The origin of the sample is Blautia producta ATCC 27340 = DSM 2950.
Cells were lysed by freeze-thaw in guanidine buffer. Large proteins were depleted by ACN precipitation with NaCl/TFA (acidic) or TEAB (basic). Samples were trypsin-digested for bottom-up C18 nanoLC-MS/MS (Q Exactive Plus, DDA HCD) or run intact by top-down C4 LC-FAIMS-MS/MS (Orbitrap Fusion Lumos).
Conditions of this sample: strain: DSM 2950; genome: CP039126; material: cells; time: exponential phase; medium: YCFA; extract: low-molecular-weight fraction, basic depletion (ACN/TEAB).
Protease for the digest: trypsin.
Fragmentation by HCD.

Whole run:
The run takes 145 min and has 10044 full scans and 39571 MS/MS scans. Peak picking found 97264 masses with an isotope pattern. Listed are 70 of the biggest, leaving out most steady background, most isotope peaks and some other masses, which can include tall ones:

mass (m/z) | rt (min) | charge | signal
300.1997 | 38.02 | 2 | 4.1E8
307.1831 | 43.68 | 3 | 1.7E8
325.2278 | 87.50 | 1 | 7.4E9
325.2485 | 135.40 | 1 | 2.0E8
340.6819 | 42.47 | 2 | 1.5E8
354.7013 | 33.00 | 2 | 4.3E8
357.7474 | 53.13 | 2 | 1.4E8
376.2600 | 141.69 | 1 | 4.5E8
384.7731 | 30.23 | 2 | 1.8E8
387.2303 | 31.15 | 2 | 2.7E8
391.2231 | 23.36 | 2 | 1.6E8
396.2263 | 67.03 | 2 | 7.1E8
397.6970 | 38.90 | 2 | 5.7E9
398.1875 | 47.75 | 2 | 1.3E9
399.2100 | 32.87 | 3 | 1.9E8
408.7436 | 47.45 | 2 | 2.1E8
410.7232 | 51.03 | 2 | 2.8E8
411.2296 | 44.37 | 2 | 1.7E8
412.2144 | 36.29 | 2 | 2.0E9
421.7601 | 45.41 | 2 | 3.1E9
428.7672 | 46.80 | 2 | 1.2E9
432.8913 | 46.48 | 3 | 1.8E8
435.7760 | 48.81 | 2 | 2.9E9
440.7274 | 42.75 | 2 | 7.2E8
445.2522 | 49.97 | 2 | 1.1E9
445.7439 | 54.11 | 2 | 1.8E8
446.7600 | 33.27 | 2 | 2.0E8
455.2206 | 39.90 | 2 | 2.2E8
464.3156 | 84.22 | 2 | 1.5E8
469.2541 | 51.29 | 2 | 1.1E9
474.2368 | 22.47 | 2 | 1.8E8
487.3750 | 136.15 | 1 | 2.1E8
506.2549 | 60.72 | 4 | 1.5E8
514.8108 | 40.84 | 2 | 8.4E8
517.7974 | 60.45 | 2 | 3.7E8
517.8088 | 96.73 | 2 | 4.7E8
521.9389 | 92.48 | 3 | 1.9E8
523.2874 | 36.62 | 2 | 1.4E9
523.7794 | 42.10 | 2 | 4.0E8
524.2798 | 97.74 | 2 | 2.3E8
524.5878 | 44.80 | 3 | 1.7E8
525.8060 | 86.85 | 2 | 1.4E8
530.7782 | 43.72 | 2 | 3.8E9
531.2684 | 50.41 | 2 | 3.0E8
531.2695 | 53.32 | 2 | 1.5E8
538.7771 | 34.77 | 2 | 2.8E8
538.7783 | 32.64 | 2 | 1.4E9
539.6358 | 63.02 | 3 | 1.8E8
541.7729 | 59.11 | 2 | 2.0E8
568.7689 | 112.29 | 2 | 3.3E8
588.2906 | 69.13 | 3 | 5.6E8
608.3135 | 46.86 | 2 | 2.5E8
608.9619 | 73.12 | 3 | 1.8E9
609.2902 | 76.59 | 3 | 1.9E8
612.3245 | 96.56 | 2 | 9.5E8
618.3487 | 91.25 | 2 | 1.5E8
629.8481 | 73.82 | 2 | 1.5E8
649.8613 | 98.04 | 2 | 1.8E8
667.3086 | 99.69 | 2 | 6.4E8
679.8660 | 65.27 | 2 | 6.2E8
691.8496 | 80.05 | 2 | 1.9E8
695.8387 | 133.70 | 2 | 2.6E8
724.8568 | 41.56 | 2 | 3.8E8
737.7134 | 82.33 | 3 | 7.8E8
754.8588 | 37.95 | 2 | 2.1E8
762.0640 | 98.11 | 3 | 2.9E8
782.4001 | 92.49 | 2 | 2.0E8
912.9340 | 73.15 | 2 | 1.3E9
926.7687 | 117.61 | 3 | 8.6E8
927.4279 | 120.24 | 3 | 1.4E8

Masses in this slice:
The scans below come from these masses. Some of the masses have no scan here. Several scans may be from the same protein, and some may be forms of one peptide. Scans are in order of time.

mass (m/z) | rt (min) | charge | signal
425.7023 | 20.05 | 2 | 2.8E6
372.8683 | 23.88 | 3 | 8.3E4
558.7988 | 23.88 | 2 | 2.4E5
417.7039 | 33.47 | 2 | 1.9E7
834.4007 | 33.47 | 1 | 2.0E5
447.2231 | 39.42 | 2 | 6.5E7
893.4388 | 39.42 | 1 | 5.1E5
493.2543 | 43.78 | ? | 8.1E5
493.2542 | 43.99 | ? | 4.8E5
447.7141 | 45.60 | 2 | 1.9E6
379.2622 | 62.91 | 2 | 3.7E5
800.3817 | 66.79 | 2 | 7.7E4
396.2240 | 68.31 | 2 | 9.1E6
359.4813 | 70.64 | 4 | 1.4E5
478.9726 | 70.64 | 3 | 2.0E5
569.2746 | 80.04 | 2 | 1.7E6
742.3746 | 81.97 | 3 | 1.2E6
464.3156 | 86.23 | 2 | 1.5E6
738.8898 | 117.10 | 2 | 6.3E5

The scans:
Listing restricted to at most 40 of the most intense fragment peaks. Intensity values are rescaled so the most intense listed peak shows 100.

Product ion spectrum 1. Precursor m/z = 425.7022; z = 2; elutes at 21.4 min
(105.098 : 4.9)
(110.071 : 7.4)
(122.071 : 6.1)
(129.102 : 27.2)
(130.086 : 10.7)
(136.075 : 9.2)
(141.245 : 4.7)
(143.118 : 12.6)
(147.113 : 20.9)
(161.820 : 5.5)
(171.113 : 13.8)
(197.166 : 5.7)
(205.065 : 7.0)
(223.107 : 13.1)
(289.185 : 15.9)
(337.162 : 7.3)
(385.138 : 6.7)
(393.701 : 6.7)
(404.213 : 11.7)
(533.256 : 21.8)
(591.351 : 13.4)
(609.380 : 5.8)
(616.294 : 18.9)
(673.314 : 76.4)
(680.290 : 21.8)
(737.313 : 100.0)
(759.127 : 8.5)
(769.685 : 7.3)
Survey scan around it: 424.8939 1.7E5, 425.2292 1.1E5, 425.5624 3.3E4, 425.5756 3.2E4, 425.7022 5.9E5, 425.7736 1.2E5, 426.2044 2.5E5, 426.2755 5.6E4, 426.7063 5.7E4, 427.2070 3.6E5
Best hit: LGM(ox)EDAAK (0.99)
Peak identities: y7 737.313; y7-CH4SO 673.314; y1-H2O 129.102; y5 533.256; y6 680.290; y1 147.113; y6-CH4SO 616.294; y3 289.185; b2 171.113; a2 143.118; y4 404.213; y1-NH3 130.086; int GM(ox) 205.065; precursor-CH4SO++ 393.701

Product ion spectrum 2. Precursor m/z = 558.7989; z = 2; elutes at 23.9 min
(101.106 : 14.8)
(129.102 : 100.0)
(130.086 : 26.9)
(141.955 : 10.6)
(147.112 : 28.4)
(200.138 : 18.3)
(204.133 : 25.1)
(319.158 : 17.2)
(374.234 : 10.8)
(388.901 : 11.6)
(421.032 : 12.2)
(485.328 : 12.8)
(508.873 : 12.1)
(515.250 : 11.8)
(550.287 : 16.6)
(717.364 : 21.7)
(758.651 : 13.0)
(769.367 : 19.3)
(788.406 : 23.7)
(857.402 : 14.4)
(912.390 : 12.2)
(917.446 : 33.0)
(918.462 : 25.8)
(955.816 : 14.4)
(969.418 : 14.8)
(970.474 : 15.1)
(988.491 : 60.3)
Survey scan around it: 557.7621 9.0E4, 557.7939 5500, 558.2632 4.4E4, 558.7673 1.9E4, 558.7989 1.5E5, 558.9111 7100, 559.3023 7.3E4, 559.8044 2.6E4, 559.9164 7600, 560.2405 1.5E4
Best hit: KAEADVENIK (0.99)
Peak identities: y1-H2O 129.102; y9 988.491; y8 917.446; y1 147.112; y1-NH3 130.086; y7 788.406; y6 717.364; b2 200.138; precursor-NH3++ 550.287; b9 970.474; a1 101.106; b8 857.402; b5 515.250; y3 374.234

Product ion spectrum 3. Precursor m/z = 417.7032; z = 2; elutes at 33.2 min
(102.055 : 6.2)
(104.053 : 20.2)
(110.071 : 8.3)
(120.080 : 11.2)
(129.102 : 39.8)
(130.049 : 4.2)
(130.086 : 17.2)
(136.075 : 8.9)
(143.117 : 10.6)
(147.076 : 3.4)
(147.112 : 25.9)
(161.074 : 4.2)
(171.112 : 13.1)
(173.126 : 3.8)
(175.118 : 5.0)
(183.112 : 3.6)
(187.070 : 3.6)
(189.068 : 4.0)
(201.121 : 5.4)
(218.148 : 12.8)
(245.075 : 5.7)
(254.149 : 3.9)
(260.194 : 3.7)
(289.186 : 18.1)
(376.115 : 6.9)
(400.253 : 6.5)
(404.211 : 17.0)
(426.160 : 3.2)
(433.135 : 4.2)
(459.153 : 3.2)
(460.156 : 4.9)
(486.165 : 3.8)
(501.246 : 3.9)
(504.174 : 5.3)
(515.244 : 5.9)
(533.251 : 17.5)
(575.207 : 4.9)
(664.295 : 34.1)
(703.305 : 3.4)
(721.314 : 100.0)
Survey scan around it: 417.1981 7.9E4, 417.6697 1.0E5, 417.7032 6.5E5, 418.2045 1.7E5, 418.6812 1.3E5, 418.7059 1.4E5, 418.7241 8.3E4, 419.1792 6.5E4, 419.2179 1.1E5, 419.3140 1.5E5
Relative to scan 1, the neutral mass is about 16.00 Da lighter. Recurring here: that scan's b2, y1, y3, y4 and y5. Moved by the same mass: that scan's y6 to 664.295, y7 to 721.314.
Best hit: LGMEDAAK (0.99)
Peak identities: y7 721.314; y1-H2O 129.102; y6 664.295; y1 147.112; imm(M) 104.053; y3 289.186; y5 533.251; y1-NH3 130.086; y4 404.211; b2 171.112; y2 218.148; a2 143.117; int MED 376.115; imm(E) 102.055; y5-H2O 515.244; int ED 245.075; y2-NH3 201.121; int GMED 433.135; int GM-CO 161.074; int GM 189.068; int DA 187.070; y7-H2O 703.305

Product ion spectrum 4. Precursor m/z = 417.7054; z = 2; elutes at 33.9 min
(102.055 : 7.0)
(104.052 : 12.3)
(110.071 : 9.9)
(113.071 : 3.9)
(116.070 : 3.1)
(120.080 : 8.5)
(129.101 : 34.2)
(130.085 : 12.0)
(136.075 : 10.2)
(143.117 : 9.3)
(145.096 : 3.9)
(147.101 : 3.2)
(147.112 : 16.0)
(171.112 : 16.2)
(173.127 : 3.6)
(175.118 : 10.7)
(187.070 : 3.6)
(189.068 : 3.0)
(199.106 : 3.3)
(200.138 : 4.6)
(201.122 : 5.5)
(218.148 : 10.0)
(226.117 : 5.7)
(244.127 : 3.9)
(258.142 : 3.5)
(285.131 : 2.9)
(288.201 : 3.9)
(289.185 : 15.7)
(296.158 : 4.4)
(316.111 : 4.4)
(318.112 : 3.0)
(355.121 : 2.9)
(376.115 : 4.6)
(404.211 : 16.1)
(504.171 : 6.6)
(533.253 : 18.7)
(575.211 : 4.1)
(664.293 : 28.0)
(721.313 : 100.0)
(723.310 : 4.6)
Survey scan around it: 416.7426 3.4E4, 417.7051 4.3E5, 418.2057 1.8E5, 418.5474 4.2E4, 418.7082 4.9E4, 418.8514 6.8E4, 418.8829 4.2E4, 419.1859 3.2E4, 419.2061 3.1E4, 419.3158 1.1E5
Same precursor as scan 3. Recurring here: scan 3's b2, y1, y2, y3, y4, y5, y6 and y7.
Best hit: LGMEDAAK (0.99)
Peak identities: y7 721.313; y1-H2O 129.101; y6 664.293; y5 533.253; b2 171.112; y4 404.211; y1 147.112; y3 289.185; imm(M) 104.052; y1-NH3 130.085; y2 218.148; a2 143.117; imm(E) 102.055; y2-NH3 201.122; int MED 376.115; y2-H2O 200.138; int EDA 316.111; int DA 187.070; int GME 318.112; int GM 189.068

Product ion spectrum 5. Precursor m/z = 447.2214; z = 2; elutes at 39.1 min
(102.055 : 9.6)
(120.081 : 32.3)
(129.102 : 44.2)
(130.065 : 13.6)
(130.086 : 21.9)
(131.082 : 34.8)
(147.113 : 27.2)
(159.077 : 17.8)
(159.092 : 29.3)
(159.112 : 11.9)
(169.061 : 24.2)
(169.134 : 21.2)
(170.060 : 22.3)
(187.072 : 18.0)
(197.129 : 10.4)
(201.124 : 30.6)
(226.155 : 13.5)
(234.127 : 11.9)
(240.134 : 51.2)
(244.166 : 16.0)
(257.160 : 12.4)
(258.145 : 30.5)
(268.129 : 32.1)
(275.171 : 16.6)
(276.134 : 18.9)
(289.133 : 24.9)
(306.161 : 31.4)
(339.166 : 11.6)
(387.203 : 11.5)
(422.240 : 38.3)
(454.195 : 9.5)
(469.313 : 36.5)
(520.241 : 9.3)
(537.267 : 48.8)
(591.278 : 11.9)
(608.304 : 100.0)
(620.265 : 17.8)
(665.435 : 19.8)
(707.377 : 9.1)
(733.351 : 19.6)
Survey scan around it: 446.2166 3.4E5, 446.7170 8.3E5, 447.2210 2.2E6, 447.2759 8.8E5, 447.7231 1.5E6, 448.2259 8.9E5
Best hit: EGVADFQK (0.99)
Peak identities: y5 608.304; y4 537.267; y1-H2O 129.102; y3 422.240; imm(F) 120.081; b3-H2O 268.129; a3 258.145; y1 147.113; b2-H2O 169.061; y1-NH3 130.086; int FQ 276.134; b2 187.072; a2 159.077; y2 275.171; y2-H2O 257.160; y5-NH3 591.278; b4-H2O 339.166; a1 102.055; b5-H2O 454.195; y4-NH3 520.241; y6 707.377

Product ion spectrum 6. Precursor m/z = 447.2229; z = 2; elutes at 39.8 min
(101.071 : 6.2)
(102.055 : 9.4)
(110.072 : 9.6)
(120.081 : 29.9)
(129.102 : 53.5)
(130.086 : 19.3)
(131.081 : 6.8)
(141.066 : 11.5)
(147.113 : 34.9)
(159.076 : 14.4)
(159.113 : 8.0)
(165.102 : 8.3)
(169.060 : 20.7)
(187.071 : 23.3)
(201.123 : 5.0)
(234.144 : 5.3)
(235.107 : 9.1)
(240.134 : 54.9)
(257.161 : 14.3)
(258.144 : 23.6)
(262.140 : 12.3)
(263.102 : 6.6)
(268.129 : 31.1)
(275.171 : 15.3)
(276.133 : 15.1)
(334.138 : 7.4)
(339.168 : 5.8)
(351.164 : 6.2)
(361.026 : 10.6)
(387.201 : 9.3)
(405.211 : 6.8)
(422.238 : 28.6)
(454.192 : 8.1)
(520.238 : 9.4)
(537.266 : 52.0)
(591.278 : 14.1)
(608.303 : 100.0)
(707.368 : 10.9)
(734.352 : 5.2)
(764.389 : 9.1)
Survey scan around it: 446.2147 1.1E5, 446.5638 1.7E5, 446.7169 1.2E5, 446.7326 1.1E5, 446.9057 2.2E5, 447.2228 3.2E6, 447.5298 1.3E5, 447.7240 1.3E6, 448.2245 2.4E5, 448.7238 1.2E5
The same precursor as scan 5. The peaks in common include scan 5's b2, y1, y2, y3, y4, y5 and y6.
Best hit: EGVADFQK (0.99)
Peak identities: y5 608.303; y1-H2O 129.102; y4 537.266; y1 147.113; b3-H2O 268.129; imm(F) 120.081; y3 422.238; a3 258.144; b2 187.071; b2-H2O 169.060; y1-NH3 130.086; y2 275.171; int FQ 276.133; a2 159.076; y2-H2O 257.161; y5-NH3 591.278; y6 707.368; y4-NH3 520.238; a1 102.055; int DF-CO 235.107; y7 764.389; b5-H2O 454.192; int ADF 334.138; y3-NH3 405.211; int DF 263.102; imm(Q) 101.071; b4-H2O 339.168

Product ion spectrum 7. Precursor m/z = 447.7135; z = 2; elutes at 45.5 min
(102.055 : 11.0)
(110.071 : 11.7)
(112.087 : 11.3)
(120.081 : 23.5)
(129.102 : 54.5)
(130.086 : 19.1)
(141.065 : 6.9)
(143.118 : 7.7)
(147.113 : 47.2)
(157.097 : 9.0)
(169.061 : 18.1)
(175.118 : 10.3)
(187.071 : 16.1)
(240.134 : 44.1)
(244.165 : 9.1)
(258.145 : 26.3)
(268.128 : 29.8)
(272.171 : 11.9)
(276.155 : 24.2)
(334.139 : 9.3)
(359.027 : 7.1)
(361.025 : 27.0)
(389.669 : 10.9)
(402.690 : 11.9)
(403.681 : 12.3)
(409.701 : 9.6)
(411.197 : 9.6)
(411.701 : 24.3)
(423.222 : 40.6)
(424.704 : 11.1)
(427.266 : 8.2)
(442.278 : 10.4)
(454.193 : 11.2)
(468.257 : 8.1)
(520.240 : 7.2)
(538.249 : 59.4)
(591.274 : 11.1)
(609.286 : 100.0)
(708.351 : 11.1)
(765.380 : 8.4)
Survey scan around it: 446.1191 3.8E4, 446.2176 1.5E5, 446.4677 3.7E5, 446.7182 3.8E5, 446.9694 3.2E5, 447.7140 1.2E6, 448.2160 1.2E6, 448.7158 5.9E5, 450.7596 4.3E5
Against scan 6, the neutral mass is about 0.98 Da heavier. The peaks in common include that scan's b2 and y1. Moved by the same mass: scan 6's y2 to 276.155, y3 to 423.222, y4 to 538.249, y5 to 609.286, y6 to 708.351.
Best hit: EGVADFQ(deam)K (0.99)
Peak identities: y5 609.286; y4 538.249; y1-H2O 129.102; y1 147.113; y3 423.222; b3-H2O 268.128; a3 258.145; y2 276.155; imm(F) 120.081; y1-NH3 130.086; b2-H2O 169.061; b2 187.071; b5-H2O 454.193; y5-H2O 591.274; y6 708.351; a1 102.055; int ADF 334.139; int GV 157.097; y7 765.380; y4-H2O 520.240

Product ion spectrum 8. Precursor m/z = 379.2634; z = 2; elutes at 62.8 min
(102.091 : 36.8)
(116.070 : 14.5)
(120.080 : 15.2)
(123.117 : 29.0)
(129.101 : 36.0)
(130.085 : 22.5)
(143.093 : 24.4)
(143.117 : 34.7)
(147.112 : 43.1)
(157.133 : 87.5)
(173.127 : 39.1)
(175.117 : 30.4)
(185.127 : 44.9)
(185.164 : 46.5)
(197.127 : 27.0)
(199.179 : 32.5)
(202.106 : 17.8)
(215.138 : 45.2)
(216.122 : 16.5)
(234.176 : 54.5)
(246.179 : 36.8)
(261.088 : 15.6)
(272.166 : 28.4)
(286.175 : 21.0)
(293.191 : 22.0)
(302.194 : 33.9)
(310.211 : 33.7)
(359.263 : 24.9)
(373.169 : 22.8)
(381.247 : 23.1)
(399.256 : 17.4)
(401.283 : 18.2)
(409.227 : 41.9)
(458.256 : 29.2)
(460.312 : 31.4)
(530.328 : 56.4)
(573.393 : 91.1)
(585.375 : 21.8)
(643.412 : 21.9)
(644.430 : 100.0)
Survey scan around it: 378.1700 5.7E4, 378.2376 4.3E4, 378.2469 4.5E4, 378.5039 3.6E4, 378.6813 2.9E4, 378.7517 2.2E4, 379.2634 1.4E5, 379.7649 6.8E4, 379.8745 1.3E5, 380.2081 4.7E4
Best hit: LALTLVK (0.98)
Peak identities: y6 644.430; y5 573.393; a2 157.133; b2 185.127; y1 147.112; y2 246.179; y1-H2O 129.101; y4 460.312; y3 359.263; b4-H2O 381.247; y1-NH3 130.085; int ALT 286.175; b4 399.256

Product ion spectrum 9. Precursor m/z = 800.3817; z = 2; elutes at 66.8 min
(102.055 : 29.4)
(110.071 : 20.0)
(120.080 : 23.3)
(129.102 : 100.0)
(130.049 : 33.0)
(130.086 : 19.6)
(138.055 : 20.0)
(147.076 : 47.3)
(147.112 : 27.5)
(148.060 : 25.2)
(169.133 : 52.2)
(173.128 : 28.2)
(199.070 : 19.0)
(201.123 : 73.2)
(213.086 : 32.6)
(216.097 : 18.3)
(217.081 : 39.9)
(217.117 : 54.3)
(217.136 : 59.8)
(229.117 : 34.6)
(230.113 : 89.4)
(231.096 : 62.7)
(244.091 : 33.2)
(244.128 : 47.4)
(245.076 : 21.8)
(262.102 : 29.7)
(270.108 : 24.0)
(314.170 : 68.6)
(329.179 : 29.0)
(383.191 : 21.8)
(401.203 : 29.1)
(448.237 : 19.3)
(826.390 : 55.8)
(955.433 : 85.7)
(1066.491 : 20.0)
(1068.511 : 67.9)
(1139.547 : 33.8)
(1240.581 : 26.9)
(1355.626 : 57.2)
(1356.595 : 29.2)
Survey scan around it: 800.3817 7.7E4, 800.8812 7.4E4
Best hit: LMDTAIESYQTEAK (0.99)
Peak identities: y1-H2O 129.102; y8 955.433; y2-NH3 201.123; int AIE 314.170; y9 1068.511; a2 217.136; y12 1355.626; y7 826.390; y10 1139.547; imm(E) 102.055; int DTAI 401.203; y3-H2O 329.179; y1 147.112; y11 1240.581; y1-NH3 130.086; y4 448.237

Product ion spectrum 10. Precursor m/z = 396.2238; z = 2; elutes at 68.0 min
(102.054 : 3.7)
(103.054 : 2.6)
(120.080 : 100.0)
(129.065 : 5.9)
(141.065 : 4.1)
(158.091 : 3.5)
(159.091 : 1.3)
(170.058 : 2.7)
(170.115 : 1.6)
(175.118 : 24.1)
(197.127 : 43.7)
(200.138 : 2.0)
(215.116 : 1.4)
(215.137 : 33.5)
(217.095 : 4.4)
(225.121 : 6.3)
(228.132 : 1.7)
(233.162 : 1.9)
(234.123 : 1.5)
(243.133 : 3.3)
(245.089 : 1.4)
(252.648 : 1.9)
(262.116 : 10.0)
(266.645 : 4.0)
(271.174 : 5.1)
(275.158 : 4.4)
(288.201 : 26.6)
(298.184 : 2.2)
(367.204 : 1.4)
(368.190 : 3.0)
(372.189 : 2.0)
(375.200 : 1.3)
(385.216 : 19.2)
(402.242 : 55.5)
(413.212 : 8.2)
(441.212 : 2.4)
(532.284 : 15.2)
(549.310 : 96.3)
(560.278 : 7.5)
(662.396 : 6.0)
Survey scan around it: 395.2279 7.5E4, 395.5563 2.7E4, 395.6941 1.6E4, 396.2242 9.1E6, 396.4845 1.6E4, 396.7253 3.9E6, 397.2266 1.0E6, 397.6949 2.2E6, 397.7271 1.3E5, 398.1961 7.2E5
Best hit: ELFGIGR (0.70)
Peak identities: imm(F) 120.080; y5 549.310; y4 402.242; a2 215.137; y1 175.118; y4-NH3 385.216; y5-NH3 532.284; b2-H2O 225.121; y6 662.396; y5++ 275.158; y5-NH3++ 266.645; a1 102.054; y1-NH3 158.091; b2 243.133; b3-H2O 372.189; int GIG 228.132; int FGIG 375.200

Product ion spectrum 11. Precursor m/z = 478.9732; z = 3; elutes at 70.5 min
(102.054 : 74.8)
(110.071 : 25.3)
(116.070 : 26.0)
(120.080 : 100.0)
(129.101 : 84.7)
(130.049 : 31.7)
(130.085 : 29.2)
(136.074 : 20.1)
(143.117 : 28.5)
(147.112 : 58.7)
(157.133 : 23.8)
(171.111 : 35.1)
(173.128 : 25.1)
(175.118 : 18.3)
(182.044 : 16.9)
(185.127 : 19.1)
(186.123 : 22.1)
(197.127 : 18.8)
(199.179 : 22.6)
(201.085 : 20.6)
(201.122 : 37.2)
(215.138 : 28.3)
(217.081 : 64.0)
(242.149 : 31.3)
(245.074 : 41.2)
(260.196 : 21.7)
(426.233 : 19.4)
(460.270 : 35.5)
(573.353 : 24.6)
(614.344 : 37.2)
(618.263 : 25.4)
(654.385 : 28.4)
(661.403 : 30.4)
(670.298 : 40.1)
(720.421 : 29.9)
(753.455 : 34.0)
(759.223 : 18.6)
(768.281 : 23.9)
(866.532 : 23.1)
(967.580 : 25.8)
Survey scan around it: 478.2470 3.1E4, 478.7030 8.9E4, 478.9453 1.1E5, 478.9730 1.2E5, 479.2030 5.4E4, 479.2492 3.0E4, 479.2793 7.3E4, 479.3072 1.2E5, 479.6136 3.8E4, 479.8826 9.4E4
Best hit: LGLALTLVKEHLK (0.99)
Peak identities: y1-H2O 129.101; imm(E) 102.054; y1 147.112; b2 171.111; y6 753.455; int GLA 242.149; y12++ 661.403; y1-NH3 130.085; a2 143.117; y5 654.385; y8 967.580; imm(H) 110.071; y7 866.532; y2 260.196

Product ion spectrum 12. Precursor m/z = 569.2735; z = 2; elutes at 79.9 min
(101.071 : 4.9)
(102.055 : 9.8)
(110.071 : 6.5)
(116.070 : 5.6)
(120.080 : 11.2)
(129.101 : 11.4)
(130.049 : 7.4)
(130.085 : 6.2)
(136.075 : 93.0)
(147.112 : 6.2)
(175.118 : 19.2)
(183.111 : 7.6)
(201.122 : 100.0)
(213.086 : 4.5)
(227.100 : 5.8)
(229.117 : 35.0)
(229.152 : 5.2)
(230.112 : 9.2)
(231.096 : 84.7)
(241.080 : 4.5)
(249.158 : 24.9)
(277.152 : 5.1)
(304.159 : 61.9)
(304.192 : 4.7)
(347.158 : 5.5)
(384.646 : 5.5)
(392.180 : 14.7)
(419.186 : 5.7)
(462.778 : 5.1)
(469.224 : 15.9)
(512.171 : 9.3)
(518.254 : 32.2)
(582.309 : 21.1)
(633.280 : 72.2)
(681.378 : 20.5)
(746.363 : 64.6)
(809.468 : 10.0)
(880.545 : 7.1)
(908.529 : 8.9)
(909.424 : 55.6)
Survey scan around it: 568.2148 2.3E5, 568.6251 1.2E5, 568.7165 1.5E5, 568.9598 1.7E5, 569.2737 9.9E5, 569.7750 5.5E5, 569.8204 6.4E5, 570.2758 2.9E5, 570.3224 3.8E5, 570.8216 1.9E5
Best hit: DLYLDVDER (0.99)
Peak identities: a2 201.122; imm(Y) 136.075; y5 633.280; y6 746.363; y2 304.159; y7 909.424; b2 229.117; y4 518.254; int LY-CO 249.158; y1 175.118; b3 392.180; imm(E) 102.055; y3 419.186; int LY 277.152

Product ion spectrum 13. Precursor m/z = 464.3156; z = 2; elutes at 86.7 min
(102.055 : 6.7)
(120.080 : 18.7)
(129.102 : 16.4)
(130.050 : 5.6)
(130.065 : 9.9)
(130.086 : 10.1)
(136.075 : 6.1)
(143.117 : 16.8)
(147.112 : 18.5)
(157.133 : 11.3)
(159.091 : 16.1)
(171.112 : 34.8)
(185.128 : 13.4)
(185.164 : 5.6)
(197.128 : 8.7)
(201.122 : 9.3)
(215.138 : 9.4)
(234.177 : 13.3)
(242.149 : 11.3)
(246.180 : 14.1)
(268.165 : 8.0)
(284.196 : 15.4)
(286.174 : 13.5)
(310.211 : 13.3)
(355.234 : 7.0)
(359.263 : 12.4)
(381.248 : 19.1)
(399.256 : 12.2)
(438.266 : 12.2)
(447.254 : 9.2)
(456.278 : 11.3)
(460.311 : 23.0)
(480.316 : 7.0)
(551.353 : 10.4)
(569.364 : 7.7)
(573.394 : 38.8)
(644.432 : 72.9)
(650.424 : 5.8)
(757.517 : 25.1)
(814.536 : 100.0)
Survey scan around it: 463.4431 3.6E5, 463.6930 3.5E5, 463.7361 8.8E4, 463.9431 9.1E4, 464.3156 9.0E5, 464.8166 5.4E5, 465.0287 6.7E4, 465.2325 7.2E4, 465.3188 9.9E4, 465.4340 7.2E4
Compared with scan 8, this peptide measures about 170.10 Da heavier. Recurring here: that scan's y1, y2, y3, y4, y5 and y6. Shifted by that mass: scan 8's b2 to 355.234 (b4 here), b4 to 569.364 (b6 here).
Best hit: LGLALTLVK (0.99)
Peak identities: y8 814.536; y6 644.432; y5 573.394; b2 171.112; y7 757.517; y4 460.311; y1 147.112; a2 143.117; y1-H2O 129.102; b3 284.196; y2 246.180; int ALT 286.174; int LA 185.128; y3 359.263; y8-NH3++ 399.256; int GLA 242.149; int LA-CO 157.133; b6-H2O 551.353; y1-NH3 130.086; int LT 215.138; int LT-H2O 197.128; int ALT-H2O 268.165; b6 569.364; b4 355.234

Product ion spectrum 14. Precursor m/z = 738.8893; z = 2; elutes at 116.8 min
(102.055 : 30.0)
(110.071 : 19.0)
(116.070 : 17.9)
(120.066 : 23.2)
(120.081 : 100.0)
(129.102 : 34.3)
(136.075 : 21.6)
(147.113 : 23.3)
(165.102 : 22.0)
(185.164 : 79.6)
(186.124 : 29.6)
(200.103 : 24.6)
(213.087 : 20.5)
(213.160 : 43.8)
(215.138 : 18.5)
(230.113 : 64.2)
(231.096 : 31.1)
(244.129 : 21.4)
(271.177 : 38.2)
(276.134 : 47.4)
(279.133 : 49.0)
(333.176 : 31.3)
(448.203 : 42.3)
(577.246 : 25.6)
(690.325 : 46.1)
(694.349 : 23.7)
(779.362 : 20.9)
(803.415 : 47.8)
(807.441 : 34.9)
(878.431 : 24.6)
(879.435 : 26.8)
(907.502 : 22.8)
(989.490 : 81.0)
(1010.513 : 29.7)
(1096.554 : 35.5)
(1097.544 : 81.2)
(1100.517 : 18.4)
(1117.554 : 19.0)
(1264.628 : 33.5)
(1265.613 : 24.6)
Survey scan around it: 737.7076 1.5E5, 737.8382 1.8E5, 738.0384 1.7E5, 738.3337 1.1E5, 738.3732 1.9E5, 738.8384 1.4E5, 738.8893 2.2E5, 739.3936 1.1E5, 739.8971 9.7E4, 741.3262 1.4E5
Best hit: LVFQWLLEN(deam)GEK (0.99)
Peak identities: imm(F) 120.081; y8 989.490; a2 185.164; y7 803.415; int FQ 276.134; y6 690.325; b2 213.160; y4 448.203; y1-H2O 129.102; y10 1264.628; y3 333.176; imm(E) 102.055; y5 577.246; y1 147.113; y9 1117.554; y9-NH3 1100.517

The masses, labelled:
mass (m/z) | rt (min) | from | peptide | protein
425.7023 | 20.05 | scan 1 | LGM(ox)EDAAK | Cobalt transporter (A0ABX6J5K9)
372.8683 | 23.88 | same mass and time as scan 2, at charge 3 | KAEADVENIK | atpE
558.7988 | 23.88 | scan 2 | KAEADVENIK | atpE
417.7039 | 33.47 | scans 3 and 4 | LGMEDAAK | Cobalt transporter (A0ABX6J5K9)
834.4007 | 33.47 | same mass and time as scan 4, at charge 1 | LGMEDAAK | Cobalt transporter (A0ABX6J5K9)
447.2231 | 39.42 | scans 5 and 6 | EGVADFQK | Cobalt transporter (A0ABX6J5K9)
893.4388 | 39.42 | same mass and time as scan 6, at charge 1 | EGVADFQK | Cobalt transporter (A0ABX6J5K9)
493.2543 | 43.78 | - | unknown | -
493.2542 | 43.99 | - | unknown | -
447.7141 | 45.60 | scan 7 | EGVADFQ(deam)K | Cobalt transporter (A0ABX6J5K9)
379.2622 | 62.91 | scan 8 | LALTLVK | Cobalt transporter (A0ABX6J5K9)
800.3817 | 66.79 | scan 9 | LMDTAIESYQTEAK | Uncharacterized protein (A0ABX6J491)
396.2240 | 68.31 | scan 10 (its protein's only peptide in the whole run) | ELFGIGR (uncertain) | HMP/thiamine import ATP-binding protein YkoD (A0A4V0Z708), if the peptide is right (rests on one peptide)
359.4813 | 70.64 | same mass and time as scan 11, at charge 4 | LGLALTLVKEHLK | Cobalt transporter (A0ABX6J5K9)
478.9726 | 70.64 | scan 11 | LGLALTLVKEHLK | Cobalt transporter (A0ABX6J5K9)
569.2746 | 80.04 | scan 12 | DLYLDVDER | Phage gp6-like head-tail connector protein (A0ABX6J6G8)
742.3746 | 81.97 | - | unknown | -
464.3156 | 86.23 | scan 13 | LGLALTLVK | Cobalt transporter (A0ABX6J5K9)
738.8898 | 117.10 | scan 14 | LVFQWLLEN(deam)GEK | Phage gp6-like head-tail connector protein (A0ABX6J6G8)

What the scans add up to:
- Scans 1, 3, 4, 5, 6, 7, 8, 11 and 13: 5 peptides of Cobalt transporter (GXM18_01100, A0ABX6J5K9). These scans cover residues 76-83, 87-94 and 99-111 of its 113 residues.
- Scans 12 and 14: 2 peptides of Phage gp6-like head-tail connector protein (GXM18_09285, A0ABX6J6G8). These scans cover residues 19-27 and 77-88 of its 93 residues.